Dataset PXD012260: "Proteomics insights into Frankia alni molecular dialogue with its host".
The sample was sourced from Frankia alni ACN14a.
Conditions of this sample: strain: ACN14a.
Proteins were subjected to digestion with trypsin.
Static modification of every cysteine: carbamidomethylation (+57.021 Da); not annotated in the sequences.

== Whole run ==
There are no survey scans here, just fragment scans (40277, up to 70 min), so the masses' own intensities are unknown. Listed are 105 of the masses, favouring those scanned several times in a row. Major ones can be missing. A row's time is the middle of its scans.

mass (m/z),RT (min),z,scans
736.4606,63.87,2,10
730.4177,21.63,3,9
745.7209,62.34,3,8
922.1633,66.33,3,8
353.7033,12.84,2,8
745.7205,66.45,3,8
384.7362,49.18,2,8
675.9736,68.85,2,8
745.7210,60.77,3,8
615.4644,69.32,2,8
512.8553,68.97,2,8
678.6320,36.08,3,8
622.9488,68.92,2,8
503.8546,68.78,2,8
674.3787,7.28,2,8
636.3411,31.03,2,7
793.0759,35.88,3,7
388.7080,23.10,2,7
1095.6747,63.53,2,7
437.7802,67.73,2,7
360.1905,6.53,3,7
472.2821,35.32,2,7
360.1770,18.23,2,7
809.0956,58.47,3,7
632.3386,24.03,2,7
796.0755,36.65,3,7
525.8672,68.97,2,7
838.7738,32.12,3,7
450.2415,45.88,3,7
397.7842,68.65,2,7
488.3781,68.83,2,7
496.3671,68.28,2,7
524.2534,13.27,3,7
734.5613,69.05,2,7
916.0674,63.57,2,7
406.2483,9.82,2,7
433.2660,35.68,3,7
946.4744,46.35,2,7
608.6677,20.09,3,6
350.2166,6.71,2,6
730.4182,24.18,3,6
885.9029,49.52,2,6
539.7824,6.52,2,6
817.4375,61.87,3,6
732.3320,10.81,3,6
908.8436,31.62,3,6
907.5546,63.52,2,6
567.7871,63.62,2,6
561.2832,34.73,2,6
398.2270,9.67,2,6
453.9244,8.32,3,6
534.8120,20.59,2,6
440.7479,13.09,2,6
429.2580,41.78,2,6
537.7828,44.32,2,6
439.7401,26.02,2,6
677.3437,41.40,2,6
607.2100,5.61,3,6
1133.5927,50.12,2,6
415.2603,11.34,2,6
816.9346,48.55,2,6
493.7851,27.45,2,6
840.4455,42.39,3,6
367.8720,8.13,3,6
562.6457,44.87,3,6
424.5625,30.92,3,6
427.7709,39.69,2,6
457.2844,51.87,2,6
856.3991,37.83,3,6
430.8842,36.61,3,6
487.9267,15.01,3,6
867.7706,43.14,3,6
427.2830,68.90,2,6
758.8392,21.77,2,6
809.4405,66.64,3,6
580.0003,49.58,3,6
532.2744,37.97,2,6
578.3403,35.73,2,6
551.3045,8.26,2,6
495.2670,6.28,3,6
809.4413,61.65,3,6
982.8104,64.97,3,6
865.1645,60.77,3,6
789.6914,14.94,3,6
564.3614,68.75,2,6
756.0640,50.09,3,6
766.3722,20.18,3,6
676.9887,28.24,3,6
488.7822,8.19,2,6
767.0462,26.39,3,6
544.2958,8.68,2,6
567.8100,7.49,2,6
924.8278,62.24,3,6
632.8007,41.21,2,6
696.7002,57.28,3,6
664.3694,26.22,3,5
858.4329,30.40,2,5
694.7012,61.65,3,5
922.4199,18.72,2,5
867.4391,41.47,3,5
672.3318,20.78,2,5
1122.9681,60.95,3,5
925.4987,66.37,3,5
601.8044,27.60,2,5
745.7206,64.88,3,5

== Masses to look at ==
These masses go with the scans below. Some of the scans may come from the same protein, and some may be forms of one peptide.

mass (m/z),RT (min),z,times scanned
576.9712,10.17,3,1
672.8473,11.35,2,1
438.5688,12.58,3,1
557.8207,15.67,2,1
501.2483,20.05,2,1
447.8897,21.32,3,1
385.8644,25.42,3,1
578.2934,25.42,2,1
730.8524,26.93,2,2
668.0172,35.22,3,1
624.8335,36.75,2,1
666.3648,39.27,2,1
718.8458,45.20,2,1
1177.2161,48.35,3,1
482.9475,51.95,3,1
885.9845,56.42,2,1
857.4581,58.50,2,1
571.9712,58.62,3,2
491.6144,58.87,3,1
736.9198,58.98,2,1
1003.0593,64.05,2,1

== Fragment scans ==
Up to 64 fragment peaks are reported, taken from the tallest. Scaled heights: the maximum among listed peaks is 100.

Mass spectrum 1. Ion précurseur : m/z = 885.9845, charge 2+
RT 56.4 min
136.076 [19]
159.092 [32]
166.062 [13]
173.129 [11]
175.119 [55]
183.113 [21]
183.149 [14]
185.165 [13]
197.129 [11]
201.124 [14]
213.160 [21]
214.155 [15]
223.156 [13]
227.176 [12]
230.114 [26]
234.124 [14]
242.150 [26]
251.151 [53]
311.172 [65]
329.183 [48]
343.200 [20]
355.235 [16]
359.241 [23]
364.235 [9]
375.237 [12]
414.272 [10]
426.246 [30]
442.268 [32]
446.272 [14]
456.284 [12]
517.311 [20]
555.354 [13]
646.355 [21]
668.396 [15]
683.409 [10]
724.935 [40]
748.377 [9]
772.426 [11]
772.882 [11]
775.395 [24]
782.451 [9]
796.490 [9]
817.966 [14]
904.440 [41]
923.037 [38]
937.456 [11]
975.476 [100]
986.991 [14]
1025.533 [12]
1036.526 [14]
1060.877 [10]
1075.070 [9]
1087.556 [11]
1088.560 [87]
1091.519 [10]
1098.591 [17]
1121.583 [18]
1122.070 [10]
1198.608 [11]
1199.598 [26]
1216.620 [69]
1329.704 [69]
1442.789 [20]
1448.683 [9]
Suggested sequence: VTQILQLAEEEAATVR - 99%
Source protein: Cellulose-binding protein (FRAAL5914, Q0RDD0)
Assigned peaks: y9+ 975.476, y10+ 1088.560, y11+ 1216.620, y12+ 1329.704, b3-H2O+ 311.172, y1+ 175.119, b3+ 329.183, y8+ 904.440, b4+ 442.268, internal-QI 242.150, y11-NH3+ 1199.598, internal-TQ 230.114, y7+ 775.395, y6+ 646.355, b2-H2O+ 183.113, y13+ 1442.789, internal-TQI 343.200, y5+ 517.311, internal-QIL 355.235, internal-QI-CO 214.155, y4+ 446.272, b2+ 201.124, b5+ 555.354, y3+ 375.237, internal-IL 227.176, internal-TQIL 456.284, a2+ 173.129, y11-H2O+ 1198.608, b6+ 683.409, a4+ 414.272, b7+ 796.490

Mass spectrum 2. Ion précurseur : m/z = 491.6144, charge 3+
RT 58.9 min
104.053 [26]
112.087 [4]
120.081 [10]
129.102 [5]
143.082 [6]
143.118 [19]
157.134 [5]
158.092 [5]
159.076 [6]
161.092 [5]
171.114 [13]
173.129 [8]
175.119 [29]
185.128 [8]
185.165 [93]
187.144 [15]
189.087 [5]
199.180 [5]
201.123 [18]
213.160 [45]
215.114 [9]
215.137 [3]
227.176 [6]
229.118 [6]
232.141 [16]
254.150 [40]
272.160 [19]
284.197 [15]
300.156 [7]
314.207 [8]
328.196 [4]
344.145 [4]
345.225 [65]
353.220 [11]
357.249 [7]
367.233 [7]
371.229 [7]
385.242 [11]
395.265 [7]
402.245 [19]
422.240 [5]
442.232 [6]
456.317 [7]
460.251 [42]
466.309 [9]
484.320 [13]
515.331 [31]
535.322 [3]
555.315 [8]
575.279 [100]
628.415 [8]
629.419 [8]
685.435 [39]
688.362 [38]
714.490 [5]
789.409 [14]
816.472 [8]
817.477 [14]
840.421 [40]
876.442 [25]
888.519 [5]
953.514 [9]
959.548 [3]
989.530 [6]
Suggested sequence: VLASLLSTLDDIGR - 99%
Source protein: Protein GrpE (grpE, Q0RBC3)
Assigned peaks: y5+ 575.279, a2+ 185.165, y3+ 345.225, b2+ 213.160, y4+ 460.251, internal-LAS-H2O 254.150, y6+ 688.362, y1+ 175.119, y8+ 876.442, internal-IG-CO 143.118, internal-LAS 272.160, internal-SL 201.123, y2+ 232.141, internal-TL-CO 187.144, b3+ 284.197, y7+ 789.409, internal-IG 171.114, internal-LASL 385.242, b4-H2O+ 353.220, y2-NH3+ 215.114, internal-LA 185.128, internal-SL-CO 173.129, internal-SLL 314.207, b4+ 371.229, internal-LD 229.118, y9+ 989.530, internal-AS 159.076, internal-LL 227.176, internal-LL-CO 199.180, internal-LA-CO 157.134, y1-NH3+ 158.092, internal-ST 189.087, internal-ST-CO 161.092, internal-LDD 344.145, y3-NH3+ 328.196, immonium R-NH3 112.087, internal-TL 215.137
Probably co-isolated: LVAVEAAMGLINLR [z=3] - y3+ 402.245, y4+ 515.331, y5+ 628.415, y6+ 685.435, y7+ 816.472

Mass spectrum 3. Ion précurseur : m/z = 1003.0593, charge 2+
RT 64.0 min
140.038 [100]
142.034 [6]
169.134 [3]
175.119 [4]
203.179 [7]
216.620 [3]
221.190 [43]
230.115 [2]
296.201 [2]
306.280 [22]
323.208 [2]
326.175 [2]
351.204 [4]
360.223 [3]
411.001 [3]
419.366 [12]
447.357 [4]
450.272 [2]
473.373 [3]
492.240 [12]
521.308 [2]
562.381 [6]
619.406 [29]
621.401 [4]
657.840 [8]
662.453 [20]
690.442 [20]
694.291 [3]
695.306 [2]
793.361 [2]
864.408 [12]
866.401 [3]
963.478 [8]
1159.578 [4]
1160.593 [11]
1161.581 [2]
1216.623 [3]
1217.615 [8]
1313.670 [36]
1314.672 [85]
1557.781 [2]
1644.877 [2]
Suggested sequence: unknown

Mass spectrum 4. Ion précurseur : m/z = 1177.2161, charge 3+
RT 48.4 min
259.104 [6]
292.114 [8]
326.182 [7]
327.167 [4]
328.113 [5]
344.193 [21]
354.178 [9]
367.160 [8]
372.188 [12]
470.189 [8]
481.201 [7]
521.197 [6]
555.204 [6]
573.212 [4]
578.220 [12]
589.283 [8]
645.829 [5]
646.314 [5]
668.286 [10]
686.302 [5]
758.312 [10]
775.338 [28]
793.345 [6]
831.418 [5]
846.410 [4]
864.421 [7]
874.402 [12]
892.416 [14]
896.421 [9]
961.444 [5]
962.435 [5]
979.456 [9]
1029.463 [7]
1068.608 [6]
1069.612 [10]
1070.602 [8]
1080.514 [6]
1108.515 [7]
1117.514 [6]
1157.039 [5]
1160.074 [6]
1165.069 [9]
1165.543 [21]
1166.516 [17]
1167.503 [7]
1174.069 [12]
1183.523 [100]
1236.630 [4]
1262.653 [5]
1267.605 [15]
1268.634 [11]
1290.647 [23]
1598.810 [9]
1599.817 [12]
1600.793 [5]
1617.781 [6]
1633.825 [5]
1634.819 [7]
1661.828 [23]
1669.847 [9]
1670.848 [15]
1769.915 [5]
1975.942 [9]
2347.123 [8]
Suggested sequence: GGSGLPDEQAAQRPSPIPDDTGSIPGPDNGGPTVSAD - 90%
Source protein: Protein GrpE (grpE, Q0RBC3)
Assigned peaks: y13+ 1183.523, b17+ 1661.828, a5+ 344.193, b24-NH3++ 1165.543, y13-NH3+ 1166.516, b13+ 1267.605, b5+ 372.188, b24++ 1174.069, b5-H2O+ 354.178, b24-H2O++ 1165.069, internal-PGPD 367.160, internal-PDEQ 470.189, y3+ 292.114, y6+ 589.283, b24+ 2347.123, internal-PGPDN 481.201, y11+ 1029.463, a17+ iso1 1634.819, b23-H2O++ 1108.515, b23++ 1117.514, b4+ 259.104, b17++ 831.418, internal-PDD 328.113, a17+ 1633.825, y7+ 646.314, internal-PDDTGS 573.212

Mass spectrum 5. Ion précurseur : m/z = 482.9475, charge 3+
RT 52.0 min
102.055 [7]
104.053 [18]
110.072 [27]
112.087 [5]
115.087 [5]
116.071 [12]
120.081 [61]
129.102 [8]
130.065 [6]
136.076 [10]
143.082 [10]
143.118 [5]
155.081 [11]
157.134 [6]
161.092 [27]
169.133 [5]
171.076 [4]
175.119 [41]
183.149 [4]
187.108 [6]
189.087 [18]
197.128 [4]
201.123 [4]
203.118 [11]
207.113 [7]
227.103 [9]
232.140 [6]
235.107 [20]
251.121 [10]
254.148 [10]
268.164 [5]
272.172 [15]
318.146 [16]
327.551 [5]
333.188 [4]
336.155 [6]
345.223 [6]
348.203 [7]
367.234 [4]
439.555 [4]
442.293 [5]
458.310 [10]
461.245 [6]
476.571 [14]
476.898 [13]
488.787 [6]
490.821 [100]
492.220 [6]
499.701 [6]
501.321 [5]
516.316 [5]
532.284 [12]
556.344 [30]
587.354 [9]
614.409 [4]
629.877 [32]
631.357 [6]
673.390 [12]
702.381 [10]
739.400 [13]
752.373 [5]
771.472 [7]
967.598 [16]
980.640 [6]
Suggested sequence: TSFMPGVLLAVRR - 99%
Source protein: 4-hydroxy-tetrahydrodipicolinate reductase (dapB, Q0RDT3)
Assigned peaks: y9++ 490.821, immonium F 120.081, y1+ 175.119, y11++ 629.877, y10++ 556.344, a2+ 161.092, internal-SF 235.107, b2+ 189.087, immonium M 104.053, b3-H2O+ 318.146, y12++ 673.390, internal-PG 155.081, internal-PGV 254.148, internal-SF-CO 207.113, b3+ 336.155, y9+ 980.640, y8++ 442.293, immonium R-NH3 112.087, y4+ 501.321, b2-H2O+ 171.076, y5+ 614.409, internal-PGVL 367.234
Probably co-isolated: MPLHPVAIELLGR [z=3] - y2+ 232.140, y3+ 345.223, y4+ 458.310, y5+ 587.354, y7+ 771.472, y9+ 967.598

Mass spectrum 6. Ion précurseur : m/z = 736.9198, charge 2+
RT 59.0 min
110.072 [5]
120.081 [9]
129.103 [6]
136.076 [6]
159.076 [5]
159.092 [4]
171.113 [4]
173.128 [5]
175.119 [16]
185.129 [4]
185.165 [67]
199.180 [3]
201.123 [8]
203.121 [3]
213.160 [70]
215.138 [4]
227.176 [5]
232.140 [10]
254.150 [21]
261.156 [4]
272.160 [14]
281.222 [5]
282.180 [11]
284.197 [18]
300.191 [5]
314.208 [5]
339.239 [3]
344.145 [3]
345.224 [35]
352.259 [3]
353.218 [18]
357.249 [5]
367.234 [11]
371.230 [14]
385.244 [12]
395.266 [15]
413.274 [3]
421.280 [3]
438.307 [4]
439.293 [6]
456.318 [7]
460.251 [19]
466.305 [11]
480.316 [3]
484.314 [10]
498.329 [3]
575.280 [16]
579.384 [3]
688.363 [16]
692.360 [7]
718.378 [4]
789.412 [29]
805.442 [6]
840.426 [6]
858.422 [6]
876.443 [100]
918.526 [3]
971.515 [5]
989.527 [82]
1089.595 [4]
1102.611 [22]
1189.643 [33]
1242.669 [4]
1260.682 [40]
Same neutral mass as scan 2, at another charge and at about the same time. The peaks in common include that scan's y2+, y3+, y4+, y5+, y6+, y7+, y8+ and y9+.
Suggested sequence: VLASLLSTLDDIGR - 99%
Source protein: Protein GrpE (grpE, Q0RBC3)
Assigned peaks: y8+ 876.443, y9+ 989.527, b2+ 213.160, a2+ 185.165, y12+ 1260.682, y3+ 345.224, y11+ 1189.643, y7+ 789.412, y10+ 1102.611, internal-LAS-H2O 254.150, y4+ 460.251, b4-H2O+ 353.218, b3+ 284.197, y1+ 175.119, y6+ 688.363, y5+ 575.280, internal-LAS 272.160, b4+ 371.230, internal-LASL 385.244, b5-H2O+ 466.305, y2+ 232.140, b5+ 484.314, internal-SL 201.123, a5+ 456.318, internal-SL-CO 173.128, internal-AS 159.076, internal-SLL 314.208, y9-H2O+ 971.515, internal-LL 227.176, internal-LA 185.129, internal-TL 215.138, y12-H2O+ 1242.669, internal-IG 171.113, b6-H2O+ 579.384, internal-LL-CO 199.180, internal-LDD 344.145

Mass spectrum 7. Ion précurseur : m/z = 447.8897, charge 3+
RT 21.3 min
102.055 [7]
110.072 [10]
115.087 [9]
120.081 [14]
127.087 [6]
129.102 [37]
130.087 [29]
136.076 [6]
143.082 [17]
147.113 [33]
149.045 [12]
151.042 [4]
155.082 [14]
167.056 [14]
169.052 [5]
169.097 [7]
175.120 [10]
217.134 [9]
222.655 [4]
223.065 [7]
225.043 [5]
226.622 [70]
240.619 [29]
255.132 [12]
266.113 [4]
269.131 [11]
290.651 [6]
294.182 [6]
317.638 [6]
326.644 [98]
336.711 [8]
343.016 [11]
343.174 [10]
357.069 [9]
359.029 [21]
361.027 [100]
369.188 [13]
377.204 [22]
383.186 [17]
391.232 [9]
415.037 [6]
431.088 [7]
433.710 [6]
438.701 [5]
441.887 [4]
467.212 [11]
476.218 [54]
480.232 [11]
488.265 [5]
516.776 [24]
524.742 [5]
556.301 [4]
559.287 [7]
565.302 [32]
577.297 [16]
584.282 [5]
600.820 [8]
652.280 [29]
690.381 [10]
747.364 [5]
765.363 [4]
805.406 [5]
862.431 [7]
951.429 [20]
Suggested sequence: ARDHGDLEGPFK - 99%
Source protein: Protein GrpE (grpE, Q0RBC3)
Assigned peaks: b6++ 326.644, b9++ 476.218, y1-H2O+ 129.102, y1+ 147.113, b4++ 240.619, y1-NH3+ 130.087, b6+ 652.280, b9+ 951.429, b7++ 383.186, y5+ 577.297, immonium F 120.081, internal-GP 155.082, b5++ 269.131, b4+ 480.232, b9-H2O++ 467.212, immonium H 110.072, b3+ 343.174, y6+ 690.381, y3+ 391.232, y8+ 862.431, immonium E 102.055, y5-H2O+ 559.287, internal-GP-CO 127.087, y2+ 294.182, b6-H2O++ 317.638, b10++ 524.742, b8-H2O++ 438.701, y7+ 805.406, b7+ 765.363, prec-H2O+++ 441.887

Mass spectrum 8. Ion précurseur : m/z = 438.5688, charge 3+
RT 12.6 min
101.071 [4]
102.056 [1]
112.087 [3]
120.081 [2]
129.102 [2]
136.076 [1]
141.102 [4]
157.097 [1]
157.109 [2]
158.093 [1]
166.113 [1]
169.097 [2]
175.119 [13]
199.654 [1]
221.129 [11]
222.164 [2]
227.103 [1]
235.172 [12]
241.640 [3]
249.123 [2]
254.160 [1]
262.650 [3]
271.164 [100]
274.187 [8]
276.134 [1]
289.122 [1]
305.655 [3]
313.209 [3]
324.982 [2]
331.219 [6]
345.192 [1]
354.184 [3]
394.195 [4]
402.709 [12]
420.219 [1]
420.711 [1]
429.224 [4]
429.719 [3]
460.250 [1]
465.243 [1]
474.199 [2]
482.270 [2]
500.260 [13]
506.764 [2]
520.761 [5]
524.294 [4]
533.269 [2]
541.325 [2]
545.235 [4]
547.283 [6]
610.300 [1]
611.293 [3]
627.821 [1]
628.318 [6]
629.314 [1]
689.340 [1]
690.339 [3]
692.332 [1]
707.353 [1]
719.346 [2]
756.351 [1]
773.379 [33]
Suggested sequence: RRIDPESGEVR - 99%
Source protein: Protein GrpE (grpE, Q0RBC3)
Assigned peaks: b4++ 271.164, y7+ 773.379, y1+ 175.119, y2+ 274.187, y5+ 547.283, b9++ 520.761, b4-NH3+ 524.294, b2+ 313.209, b4-NH3++ 262.650, immonium R-NH3 112.087, b2++ 157.109, internal-RIDP 482.270, b4+ 541.325, y7-NH3+ 756.351, y4+ 460.250, y1-NH3+ 158.093, internal-PE 227.103, immonium E 102.056

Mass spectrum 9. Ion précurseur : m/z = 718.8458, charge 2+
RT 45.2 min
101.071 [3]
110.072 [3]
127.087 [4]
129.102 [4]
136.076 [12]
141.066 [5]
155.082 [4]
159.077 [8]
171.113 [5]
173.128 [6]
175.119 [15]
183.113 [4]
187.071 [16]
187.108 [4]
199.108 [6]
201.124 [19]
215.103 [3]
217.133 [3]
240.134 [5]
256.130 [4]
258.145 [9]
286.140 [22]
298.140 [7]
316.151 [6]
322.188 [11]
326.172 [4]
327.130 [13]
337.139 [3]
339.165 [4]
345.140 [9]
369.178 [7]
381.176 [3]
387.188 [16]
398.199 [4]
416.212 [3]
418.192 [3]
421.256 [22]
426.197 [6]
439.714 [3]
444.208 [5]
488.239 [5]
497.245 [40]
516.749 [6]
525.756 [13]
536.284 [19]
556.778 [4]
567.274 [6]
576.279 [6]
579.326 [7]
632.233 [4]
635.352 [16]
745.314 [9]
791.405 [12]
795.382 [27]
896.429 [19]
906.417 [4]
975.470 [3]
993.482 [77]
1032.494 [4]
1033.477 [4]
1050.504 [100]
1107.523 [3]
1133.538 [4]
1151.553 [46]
Suggested sequence: ADVTGPTCVDVFR - 99%
Source protein: Protein GrpE (grpE, Q0RBC3)
Assigned peaks: y9+ 1050.504, y8+ 993.482, y10+ 1151.553, y8++ 497.245, y6+ 795.382, y3+ 421.256, b3+ 286.140, internal-VT 201.124, y7+ 896.429, y4+ 536.284, b2+ 187.071, y5+ 635.352, b4+ 387.188, y1+ 175.119, y9++ 525.756, y2+ 322.188, a3+ 258.145, a2+ 159.077, b4-H2O+ 369.178, internal-DVT-H2O 298.140, internal-VT-CO 173.128, internal-DVT 316.151, y10-H2O++ 567.274, y9-H2O++ 516.749, b5-H2O+ 426.197, y10++ 576.279, internal-PT 199.108, internal-PT-CO 171.113, b5+ 444.208, y8-H2O++ 488.239, internal-VT-H2O 183.113, internal-GP-CO 127.087, y9-NH3+ 1033.477, internal-GP 155.082, y9-H2O+ 1032.494, y10-H2O+ 1133.538, internal-TGP 256.130, y6++ 398.199, internal-DV-CO 187.108, internal-DV 215.103, y8-H2O+ 975.470, a5+ 416.212, y7-H2O++ 439.714
Probably co-isolated: HYSEDLPVEYQPDAGYLR [z=3] - y5+ 579.326, b5+ 632.233, b6+ 745.314, y7+ 791.405

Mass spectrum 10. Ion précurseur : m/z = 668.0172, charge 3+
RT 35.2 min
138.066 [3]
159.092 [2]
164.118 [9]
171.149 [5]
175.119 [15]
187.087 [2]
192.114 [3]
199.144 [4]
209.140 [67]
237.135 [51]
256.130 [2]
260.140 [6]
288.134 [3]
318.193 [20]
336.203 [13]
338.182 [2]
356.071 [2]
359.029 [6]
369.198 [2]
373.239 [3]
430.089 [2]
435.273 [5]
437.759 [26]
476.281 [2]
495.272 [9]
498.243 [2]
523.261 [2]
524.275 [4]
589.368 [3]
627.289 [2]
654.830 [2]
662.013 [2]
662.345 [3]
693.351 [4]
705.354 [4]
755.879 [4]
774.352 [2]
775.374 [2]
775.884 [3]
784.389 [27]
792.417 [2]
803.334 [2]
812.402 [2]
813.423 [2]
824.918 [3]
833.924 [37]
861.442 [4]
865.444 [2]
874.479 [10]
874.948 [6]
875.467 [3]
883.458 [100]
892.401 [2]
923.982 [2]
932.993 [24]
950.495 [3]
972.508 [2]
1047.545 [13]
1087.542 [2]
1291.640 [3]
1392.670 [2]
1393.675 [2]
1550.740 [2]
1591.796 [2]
Suggested sequence: HVVVGTTGFDDERLTTVR - 99%
Source protein: 4-hydroxy-tetrahydrodipicolinate reductase (dapB, Q0RDT3)
Assigned peaks: y16++ 883.458, a2+ 209.140, b2+ 237.135, y15++ 833.924, y14++ 784.389, y7++ 437.759, y17++ 932.993, b3-H2O+ 318.193, y1+ 175.119, b3+ 336.203, y8++ 495.272, y16-NH3++ 874.948, internal-VV-CO 171.149, b4+ 435.273, y13++ 755.879, internal-VV 199.144, y12++ 705.354, y11-NH3+ 1291.640, y15-H2O++ 824.918, y6++ 373.239, y14-NH3++ 775.884, prec-NH3+++ 662.345, y5+ 589.368, y9-NH3+ 1087.542, y12-NH3+ iso1 1393.675, y11++ 654.830, y14-NH3+ 1550.740, y4+ 476.281, y12-NH3+ 1392.670, y8-NH3+ 972.508, y17-H2O++ 923.982, prec-H2O+++ 662.013

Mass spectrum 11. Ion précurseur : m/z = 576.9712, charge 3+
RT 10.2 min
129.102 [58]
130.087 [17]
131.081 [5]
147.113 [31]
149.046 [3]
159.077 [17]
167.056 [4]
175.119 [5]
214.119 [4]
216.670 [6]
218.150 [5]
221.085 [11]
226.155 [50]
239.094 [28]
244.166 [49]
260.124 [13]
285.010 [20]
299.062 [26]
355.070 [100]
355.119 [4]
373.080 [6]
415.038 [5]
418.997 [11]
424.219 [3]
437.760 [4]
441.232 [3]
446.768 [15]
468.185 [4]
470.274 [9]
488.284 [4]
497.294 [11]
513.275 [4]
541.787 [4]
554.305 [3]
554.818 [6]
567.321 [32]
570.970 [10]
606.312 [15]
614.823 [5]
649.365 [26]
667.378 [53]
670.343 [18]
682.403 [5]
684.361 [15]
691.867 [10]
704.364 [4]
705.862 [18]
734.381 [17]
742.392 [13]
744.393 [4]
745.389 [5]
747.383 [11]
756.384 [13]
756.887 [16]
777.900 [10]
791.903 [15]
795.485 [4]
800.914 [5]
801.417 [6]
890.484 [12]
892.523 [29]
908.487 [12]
Suggested sequence: VERDRQQIGEQATAK - 99%
Source protein: Protein GrpE (grpE, Q0RBC3)
Assigned peaks: y1-H2O+ 129.102, y1+ 147.113, b11++ 670.343, b12++ 705.862, y1-NH3+ 130.087, b13++ iso1 756.887, b10++ 606.312, b14++ 791.903, y13-NH3++ 742.392, b13++ 756.384, b13-H2O++ 747.383, prec-H2O+++ 570.970, y2+ 218.150, b8++ 513.275, y7+ 704.364, b9++ 541.787

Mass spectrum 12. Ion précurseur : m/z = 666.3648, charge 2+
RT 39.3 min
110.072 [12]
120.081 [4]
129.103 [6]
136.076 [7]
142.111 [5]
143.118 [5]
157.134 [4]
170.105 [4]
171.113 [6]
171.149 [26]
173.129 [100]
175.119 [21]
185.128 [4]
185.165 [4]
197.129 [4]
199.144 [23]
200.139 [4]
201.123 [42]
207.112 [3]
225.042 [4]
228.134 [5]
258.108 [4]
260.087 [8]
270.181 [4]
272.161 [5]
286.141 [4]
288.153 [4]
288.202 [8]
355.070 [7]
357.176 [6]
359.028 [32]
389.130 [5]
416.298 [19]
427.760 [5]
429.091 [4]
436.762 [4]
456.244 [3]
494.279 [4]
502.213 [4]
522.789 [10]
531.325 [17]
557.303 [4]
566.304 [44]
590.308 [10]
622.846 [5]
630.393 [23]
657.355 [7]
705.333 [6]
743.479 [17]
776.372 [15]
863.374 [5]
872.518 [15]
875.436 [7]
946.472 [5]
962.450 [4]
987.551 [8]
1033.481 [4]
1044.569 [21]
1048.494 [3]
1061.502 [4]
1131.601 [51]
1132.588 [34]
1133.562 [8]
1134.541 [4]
Suggested sequence: SLSGDELVDKLR - 99%
Source protein: Large ribosomal subunit protein uL29 (rpmC, Q0RRR3)
Assigned peaks: a2+ 173.129, y10+ 1131.601, y10++ 566.304, b2+ 201.123, y5+ 630.393, y1+ 175.119, y9+ 1044.569, y3+ 416.298, y4+ 531.325, y6+ 743.479, y7+ 872.518, y9++ 522.789, y8+ 987.551, internal-SGD 260.087, y2+ 288.202, prec-H2O++ 657.355, internal-SGDE 389.130, y7-H2O++ 427.760, y11++ 622.846, y10-H2O++ 557.303, y8++ 494.279, b3+ 288.153, y7++ 436.762

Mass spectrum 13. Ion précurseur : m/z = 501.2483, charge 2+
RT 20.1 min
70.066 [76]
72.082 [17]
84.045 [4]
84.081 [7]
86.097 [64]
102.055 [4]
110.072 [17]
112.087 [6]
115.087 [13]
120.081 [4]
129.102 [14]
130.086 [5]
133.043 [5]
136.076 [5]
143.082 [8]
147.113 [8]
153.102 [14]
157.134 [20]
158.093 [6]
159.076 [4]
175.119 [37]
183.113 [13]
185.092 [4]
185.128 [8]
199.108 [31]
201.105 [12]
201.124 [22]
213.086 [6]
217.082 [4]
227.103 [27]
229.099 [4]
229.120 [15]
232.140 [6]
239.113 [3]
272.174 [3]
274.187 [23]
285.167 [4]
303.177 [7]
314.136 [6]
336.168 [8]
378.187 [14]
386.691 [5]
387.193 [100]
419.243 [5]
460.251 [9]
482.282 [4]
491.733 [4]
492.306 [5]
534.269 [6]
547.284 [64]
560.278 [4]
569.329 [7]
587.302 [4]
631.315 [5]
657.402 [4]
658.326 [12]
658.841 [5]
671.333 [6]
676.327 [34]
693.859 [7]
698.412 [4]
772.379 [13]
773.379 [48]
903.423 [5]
Against scan 8, the neutral mass is about 312.20 Da lighter. Recurring here: scan 8's y1+, y2+, y4+, y5+ and y7+. Shifted by that mass: scan 8's b4+ to 229.120 (b2+ here).
Suggested sequence: IDPESGEVR - 99%
Source protein: Protein GrpE (grpE, Q0RBC3)
Assigned peaks: y7++ 387.193, immonium P 70.066, immonium L/I 86.097, y5+ 547.284, y7+ 773.379, y1+ 175.119, y6+ 676.327, internal-PE-CO 199.108, internal-PE 227.103, y2+ 274.187, a2+ 201.124, immonium V 72.082, b2+ 229.120, y7-H2O++ 378.187, y4+ 460.251, y1-NH3+ 158.093, immonium R-NH3 112.087, internal-PES 314.136, internal-DP 213.086, immonium E-H2O 84.045, internal-DP-CO 185.092, immonium E 102.055, internal-ES 217.082

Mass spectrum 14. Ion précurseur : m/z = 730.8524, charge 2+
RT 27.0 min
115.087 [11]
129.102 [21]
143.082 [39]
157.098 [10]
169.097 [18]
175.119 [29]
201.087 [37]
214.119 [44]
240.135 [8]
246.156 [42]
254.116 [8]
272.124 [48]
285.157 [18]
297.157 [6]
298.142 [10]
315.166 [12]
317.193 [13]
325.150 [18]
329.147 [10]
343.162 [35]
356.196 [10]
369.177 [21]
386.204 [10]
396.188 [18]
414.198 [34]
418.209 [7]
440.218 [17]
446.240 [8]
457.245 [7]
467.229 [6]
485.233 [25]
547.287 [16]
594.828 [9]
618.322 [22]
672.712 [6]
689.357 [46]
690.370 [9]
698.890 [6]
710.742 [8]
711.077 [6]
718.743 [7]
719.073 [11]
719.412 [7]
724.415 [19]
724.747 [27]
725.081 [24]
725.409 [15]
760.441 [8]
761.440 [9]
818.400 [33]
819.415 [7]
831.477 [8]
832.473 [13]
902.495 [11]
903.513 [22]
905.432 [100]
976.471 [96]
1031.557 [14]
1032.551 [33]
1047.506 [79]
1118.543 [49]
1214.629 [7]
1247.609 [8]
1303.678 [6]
Suggested sequence: AAAEAAASEAATEAAR - 99%
Source protein: Cellulose-binding protein (FRAAL5914, Q0RDD0)
Assigned peaks: y9+ 905.432, y10+ 976.471, y11+ 1047.506, y12+ 1118.543, internal-AAE 272.124, y7+ 689.357, b3+ 214.119, y2+ 246.156, b2+ 143.082, internal-AE 201.087, b4+ 343.162, b5+ 414.198, y8+ 818.400, y1+ 175.119, b6+ 485.233, y6+ 618.322, b5-H2O+ 396.188, b4-H2O+ 325.150, y5+ 547.287, y3+ 317.193, a4+ 315.166, a2+ 115.087, a5+ 386.204, internal-AAE-H2O 254.116, y4+ 446.240, b6-H2O+ 467.229

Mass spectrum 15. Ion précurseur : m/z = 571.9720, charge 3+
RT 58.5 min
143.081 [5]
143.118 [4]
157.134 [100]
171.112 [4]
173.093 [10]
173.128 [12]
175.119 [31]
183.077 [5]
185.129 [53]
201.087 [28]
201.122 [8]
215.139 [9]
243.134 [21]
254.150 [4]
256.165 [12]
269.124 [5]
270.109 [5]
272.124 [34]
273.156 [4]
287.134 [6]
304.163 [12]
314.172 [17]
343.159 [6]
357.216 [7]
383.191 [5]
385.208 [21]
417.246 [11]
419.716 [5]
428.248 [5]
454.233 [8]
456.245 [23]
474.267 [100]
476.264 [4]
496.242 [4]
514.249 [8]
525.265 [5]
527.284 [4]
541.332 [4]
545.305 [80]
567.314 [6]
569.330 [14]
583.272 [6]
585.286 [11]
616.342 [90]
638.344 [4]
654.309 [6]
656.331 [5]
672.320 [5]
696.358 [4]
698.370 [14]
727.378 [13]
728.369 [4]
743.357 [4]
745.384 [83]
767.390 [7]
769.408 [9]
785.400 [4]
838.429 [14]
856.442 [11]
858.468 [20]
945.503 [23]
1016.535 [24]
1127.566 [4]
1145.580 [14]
Suggested sequence: AIAEALEASLEAAGLER - 99%
Source protein: Protein GrpE (grpE, Q0RBC3)
Assigned peaks: y4+ 474.267, a2+ 157.134, y6+ 616.342, y7+ 745.384, y5+ 545.305, b2+ 185.129, internal-AEA 272.124, y1+ 175.119, internal-AE 201.087, y10+ 1016.535, y9+ 945.503, b5+ 456.245, internal-LE 243.134, b4+ 385.208, y8+ 858.468, internal-IAE 314.172, b6+ 569.330, b7+ 698.370, b9-H2O+ 838.429, y11+ 1145.580, y7-H2O+ 727.378, y2+ 304.163, b3+ 256.165, internal-SL-CO 173.128, b9+ 856.442, y3+ 417.246, internal-AE-CO 173.093, internal-LE-CO 215.139, b8+ 769.408, internal-SL 201.122, a4+ 357.216, y2-NH3+ 287.134, internal-AE-H2O 183.077, a5+ 428.248, internal-AA 143.081, y11-H2O+ 1127.566, y5++ 273.156, a6+ 541.332, internal-GL-CO 143.118, internal-GL 171.112

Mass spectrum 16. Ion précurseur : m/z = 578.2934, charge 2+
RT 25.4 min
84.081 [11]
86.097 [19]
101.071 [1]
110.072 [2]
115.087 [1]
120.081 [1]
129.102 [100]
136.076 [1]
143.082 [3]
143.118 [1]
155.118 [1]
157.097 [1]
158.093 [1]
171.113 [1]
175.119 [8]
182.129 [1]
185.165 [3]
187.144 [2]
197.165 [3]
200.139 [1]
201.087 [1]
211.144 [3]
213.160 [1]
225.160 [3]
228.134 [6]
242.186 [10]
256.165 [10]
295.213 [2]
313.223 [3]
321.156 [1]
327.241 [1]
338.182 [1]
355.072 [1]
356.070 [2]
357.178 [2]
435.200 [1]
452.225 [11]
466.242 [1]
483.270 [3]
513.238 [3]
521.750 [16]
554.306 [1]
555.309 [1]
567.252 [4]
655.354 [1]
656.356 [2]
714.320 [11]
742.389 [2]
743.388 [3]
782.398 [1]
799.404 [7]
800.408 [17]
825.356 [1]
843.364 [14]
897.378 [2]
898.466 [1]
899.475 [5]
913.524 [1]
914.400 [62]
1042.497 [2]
Suggested sequence: LKAEFDNYR - 99%
Source protein: Protein GrpE (grpE, Q0RBC3)
Assigned peaks: y7+ 914.400, immonium L/I 86.097, y8++ 521.750, y6+ 843.364, y5+ 714.320, y3+ 452.225, immonium K-NH3 84.081, b2+ 242.186, y1+ 175.119, y4+ 567.252, b3+ 313.223, y8-NH3++ 513.238, b2-NH3+ 225.160, y8+ 1042.497, b3-H2O+ 295.213, y7-NH3+ 897.378, y6-H2O+ 825.356, y2+ 338.182, y2-NH3+ 321.156, y1-NH3+ 158.093, y3-NH3+ 435.200, immonium Y 136.076, internal-KA 200.139, immonium F 120.081, internal-AE 201.087
Probably co-isolated: AALVGSTAPGGPR [z=2] - b2+ 143.082, b3+ 256.165, y5+ 483.270, y6+ 554.306, y7+ 655.354, y8+ 742.389, y9+ 799.404

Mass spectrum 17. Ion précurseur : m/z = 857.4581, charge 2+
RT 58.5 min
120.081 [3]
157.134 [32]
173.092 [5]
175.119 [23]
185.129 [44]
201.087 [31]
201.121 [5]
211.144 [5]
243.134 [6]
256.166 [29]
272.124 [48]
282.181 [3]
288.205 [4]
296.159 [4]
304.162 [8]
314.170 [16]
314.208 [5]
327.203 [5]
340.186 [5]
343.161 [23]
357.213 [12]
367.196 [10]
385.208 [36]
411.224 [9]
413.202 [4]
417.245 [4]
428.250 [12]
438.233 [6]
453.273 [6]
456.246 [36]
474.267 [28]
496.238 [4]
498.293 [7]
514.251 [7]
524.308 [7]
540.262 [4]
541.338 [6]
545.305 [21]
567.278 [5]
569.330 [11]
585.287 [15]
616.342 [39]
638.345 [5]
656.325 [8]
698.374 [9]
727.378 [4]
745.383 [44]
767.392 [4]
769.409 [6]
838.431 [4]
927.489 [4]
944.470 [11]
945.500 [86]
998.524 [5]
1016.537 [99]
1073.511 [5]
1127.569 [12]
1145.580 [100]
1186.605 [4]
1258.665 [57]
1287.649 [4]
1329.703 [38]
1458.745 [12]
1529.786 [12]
Same neutral mass as scan 15, in a different charge state and at about the same time. The peaks in common include scan 15's y3+, y4+, y5+, y6+, y7+, y9+, y10+ and y11+.
Suggested sequence: AIAEALEASLEAAGLER - 99%
Source protein: Protein GrpE (grpE, Q0RBC3)
Assigned peaks: y11+ 1145.580, y10+ 1016.537, y9+ 945.500, y12+ 1258.665, internal-AEA 272.124, y7+ 745.383, b2+ 185.129, y6+ 616.342, y13+ 1329.703, b5+ 456.246, b4+ 385.208, a2+ 157.134, internal-AE 201.087, b3+ 256.166, y4+ 474.267, y1+ 175.119, y5+ 545.305, internal-IAE 314.170, y15+ 1529.786, y14+ 1458.745, a5+ 428.250, y11-H2O+ 1127.569, a4+ 357.213, b6+ 569.330, b4-H2O+ 367.196, b7+ 698.374, y2+ 304.162, a6+ 541.338, internal-LE 243.134, b5-H2O+ 438.233, b8+ 769.409, y10-H2O+ 998.524, internal-AE-CO 173.092, y7-H2O+ 727.378, y3+ 417.245, internal-IAE-H2O 296.159, y9-H2O+ 927.489, b9-H2O+ 838.431

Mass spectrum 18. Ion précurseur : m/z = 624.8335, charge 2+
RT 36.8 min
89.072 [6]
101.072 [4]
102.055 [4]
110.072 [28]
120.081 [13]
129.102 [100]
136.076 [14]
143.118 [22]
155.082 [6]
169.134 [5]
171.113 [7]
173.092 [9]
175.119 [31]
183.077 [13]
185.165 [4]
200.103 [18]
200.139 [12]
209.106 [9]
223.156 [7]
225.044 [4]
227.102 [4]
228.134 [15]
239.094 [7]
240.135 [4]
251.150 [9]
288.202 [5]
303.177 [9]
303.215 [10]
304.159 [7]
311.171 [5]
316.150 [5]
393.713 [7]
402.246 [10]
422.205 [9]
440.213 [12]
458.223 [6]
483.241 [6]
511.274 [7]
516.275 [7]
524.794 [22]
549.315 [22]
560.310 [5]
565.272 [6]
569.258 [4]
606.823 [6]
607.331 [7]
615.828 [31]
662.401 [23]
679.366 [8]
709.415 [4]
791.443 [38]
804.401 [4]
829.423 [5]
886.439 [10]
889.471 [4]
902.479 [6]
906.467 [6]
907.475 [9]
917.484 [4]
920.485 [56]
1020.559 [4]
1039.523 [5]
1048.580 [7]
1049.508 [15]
Suggested sequence: EAKEELFNLR - 99%
Source protein: Large ribosomal subunit protein uL29 (rpmC, Q0RRR3)
Assigned peaks: y7+ 920.485, y6+ 791.443, y1+ 175.119, prec-H2O++ 615.828, y5+ 662.401, y8++ 524.794, y4+ 549.315, internal-NL 228.134, b2-H2O+ 183.077, immonium F 120.081, b4-H2O+ 440.213, internal-AK 200.139, y3+ 402.246, a2+ 173.092, y8+ 1048.580, y7-H2O+ 902.479, b4+ 458.223, b3-H2O+ 311.171, y9++ 560.310, y2+ 288.202, a1+ 102.055, b5-H2O+ 569.258

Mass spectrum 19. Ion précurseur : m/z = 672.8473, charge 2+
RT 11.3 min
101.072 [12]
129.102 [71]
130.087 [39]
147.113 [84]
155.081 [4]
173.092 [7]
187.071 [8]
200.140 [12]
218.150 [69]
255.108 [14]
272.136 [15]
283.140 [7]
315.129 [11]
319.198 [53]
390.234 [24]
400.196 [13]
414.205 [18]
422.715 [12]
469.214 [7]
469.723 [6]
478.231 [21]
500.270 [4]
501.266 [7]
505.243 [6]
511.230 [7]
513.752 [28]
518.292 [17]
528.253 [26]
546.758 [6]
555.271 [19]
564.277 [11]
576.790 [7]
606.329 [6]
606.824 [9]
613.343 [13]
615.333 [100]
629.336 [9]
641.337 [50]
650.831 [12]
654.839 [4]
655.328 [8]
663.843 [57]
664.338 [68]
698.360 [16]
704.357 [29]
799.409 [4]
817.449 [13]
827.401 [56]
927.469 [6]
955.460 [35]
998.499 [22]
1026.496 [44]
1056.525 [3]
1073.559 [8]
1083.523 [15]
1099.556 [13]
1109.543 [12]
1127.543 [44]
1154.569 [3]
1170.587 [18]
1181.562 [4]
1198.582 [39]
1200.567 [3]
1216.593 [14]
Compared with scan 11, this peptide measures about 384.21 Da lighter. Recurring here: scan 11's y1+, y2+ and y7+. Shifted by that mass, divided by the ion's charge: that scan's b10++ to 414.205 (b7++ here), b11++ to 478.231 (b8++ here), b12++ to 513.752 (b9++ here), b13++ to 564.277 (b10++ here).
Suggested sequence: DRQQIGEQATAK - 99%
Source protein: Protein GrpE (grpE, Q0RBC3)
Assigned peaks: y11++ 615.333, y1+ 147.113, y1-H2O+ 129.102, y2+ 218.150, prec-NH3++ 664.338, prec-H2O++ 663.843, b7+ 827.401, y3+ 319.198, b5+ 641.337, b9+ 1026.496, b10+ 1127.543, b11+ 1198.582, y1-NH3+ 130.087, b8+ 955.460, y7+ 704.357, b9++ 513.752, b4+ 528.253, y4+ 390.234, a9+ 998.499, b8++ 478.231, b10-H2O++ 555.271, b7++ 414.205, a11+ 1170.587, y5+ 518.292, b6+ 698.360, b2+ 272.136, b2-NH3+ 255.108, a5+ 613.343, y8+ 817.449, b3+ 400.196, a10+ 1099.556, immonium Q 101.072, b10-H2O+ 1109.543, y2-H2O+ 200.140, internal-GEQ 315.129, b10++ 564.277, y11-NH3++ 606.824, y10+ 1073.559, internal-GE 187.071, b4-NH3+ 511.230, y5-NH3+ 501.266, internal-AT 173.092, y11-H2O++ 606.329, b9-NH3++ 505.243, a8+ 927.469, b8-NH3++ 469.723, internal-AT-H2O 155.081, b11-NH3+ 1181.562, a7+ 799.409, y10-NH3+ 1056.525

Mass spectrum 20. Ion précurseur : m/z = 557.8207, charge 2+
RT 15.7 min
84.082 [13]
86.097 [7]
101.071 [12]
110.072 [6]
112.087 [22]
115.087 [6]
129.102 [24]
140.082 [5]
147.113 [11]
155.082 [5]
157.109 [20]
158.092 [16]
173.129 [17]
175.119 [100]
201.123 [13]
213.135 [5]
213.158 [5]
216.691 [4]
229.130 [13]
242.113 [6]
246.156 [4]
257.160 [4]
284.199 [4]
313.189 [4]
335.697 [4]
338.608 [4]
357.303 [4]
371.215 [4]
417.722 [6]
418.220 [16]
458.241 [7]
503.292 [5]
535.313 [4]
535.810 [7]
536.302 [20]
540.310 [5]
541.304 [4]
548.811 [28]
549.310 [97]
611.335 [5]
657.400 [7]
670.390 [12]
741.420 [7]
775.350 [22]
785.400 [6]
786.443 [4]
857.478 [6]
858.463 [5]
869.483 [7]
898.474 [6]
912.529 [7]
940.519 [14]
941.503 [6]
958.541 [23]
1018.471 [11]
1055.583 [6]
Suggested sequence: RTAELVAQAR - 99%
Source protein: 4-hydroxy-tetrahydrodipicolinate reductase (dapB, Q0RDT3)
Assigned peaks: y1+ 175.119, prec-NH3++ 549.310, prec-H2O++ 548.811, y9+ 958.541, immonium R-NH3 112.087, y1-H2O+ 157.109, y1-NH3+ 158.092, b9+ 940.519, y2-NH3+ 229.130, b6+ 670.390, immonium Q 101.071, b4+ 458.241, immonium L/I 86.097, b7+ 741.420, b8+ 869.483, y6+ 657.400, a9+ 912.529, y9-NH3+ 941.503, y8+ 857.478, internal-LV 213.158, y7+ 786.443, b6++ 335.697, b7++ 371.215, internal-LVA 284.199, y2+ 246.156

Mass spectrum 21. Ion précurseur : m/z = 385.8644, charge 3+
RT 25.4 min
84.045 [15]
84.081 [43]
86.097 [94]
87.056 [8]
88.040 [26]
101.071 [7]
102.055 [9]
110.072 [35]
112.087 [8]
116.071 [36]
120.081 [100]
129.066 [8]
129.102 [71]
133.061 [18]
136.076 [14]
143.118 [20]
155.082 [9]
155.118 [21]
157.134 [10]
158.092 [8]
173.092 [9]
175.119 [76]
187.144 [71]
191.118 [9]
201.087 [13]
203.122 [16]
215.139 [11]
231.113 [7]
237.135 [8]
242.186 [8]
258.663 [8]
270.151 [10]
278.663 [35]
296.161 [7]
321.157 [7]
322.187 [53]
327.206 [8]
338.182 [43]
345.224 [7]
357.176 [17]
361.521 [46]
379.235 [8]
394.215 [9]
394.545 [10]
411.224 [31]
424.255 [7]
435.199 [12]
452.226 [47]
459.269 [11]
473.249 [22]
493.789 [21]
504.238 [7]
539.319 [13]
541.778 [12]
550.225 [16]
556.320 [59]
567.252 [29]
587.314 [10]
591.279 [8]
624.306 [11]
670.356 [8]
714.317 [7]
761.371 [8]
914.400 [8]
Same neutral mass as scan 16, at another charge and at about the same time. Shared peaks include that scan's b2+, y1+, y2+, y3+, y4+, y5+ and y7+.
Suggested sequence: LKAEFDNYR - 98%
Source protein: Protein GrpE (grpE, Q0RBC3)
Assigned peaks: immonium F 120.081, immonium L/I 86.097, y1+ 175.119, y3+ 452.226, y2+ 338.182, immonium K-NH3 84.081, y4+ 567.252, immonium D 88.040, y4-NH3+ 550.225, immonium E-H2O 84.045, immonium Y 136.076, y3-NH3+ 435.199, immonium E 102.055, immonium R-NH3 112.087, immonium N 87.056, b2+ 242.186, y7+ 914.400, y1-NH3+ 158.092, y5+ 714.317, b4-H2O+ 424.255, y2-NH3+ 321.157

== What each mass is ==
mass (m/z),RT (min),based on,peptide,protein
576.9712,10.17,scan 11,VERDRQQIGEQATAK,grpE
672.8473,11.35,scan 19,DRQQIGEQATAK,grpE
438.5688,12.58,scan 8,RRIDPESGEVR,grpE
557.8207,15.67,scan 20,RTAELVAQAR,dapB
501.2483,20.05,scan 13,IDPESGEVR,grpE
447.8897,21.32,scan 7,ARDHGDLEGPFK,grpE
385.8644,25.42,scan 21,LKAEFDNYR,grpE
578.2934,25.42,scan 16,LKAEFDNYR,grpE
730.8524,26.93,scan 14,AAAEAAASEAATEAAR,Cellulose-binding protein (Q0RDD0)
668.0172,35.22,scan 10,HVVVGTTGFDDERLTTVR,dapB
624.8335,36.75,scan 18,EAKEELFNLR,rpmC
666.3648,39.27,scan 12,SLSGDELVDKLR,rpmC
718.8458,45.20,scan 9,ADVTGPTCVDVFR,grpE
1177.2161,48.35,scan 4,GGSGLPDEQAAQRPSPIPDDTGSIPGPDNGGPTVSAD,grpE
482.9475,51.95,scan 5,TSFMPGVLLAVRR,dapB
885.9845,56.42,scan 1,VTQILQLAEEEAATVR,Cellulose-binding protein (Q0RDD0)
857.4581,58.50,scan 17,AIAEALEASLEAAGLER,grpE
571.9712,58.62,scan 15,AIAEALEASLEAAGLER,grpE
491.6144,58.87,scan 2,VLASLLSTLDDIGR,grpE
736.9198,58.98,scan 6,VLASLLSTLDDIGR,grpE
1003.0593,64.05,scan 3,not assigned,-

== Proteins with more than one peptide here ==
- Scans 1 and 14: 2 peptides of Cellulose-binding protein (FRAAL5914, Q0RDD0). These scans cover residues 51-66 and 85-100 of its 238 residues.
- Scans 2, 4, 6, 7, 8, 9, 11, 13, 15, 16, 17, 19 and 21: 10 peptides of Protein GrpE (grpE, Q0RBC3). These scans cover residues 5-15, 60-68, 71-128, 150-162 and 201-237 of its 237 residues.
- Scans 5, 10 and 20: 3 peptides of 4-hydroxy-tetrahydrodipicolinate reductase (dapB, Q0RDT3). These scans cover residues 58-75, 133-142 and 205-217 of its 235 residues.
- Scans 12 and 18: 2 peptides of Large ribosomal subunit protein uL29 (rpmC, Q0RRR3). These scans cover residues 12-33 of its 89 residues.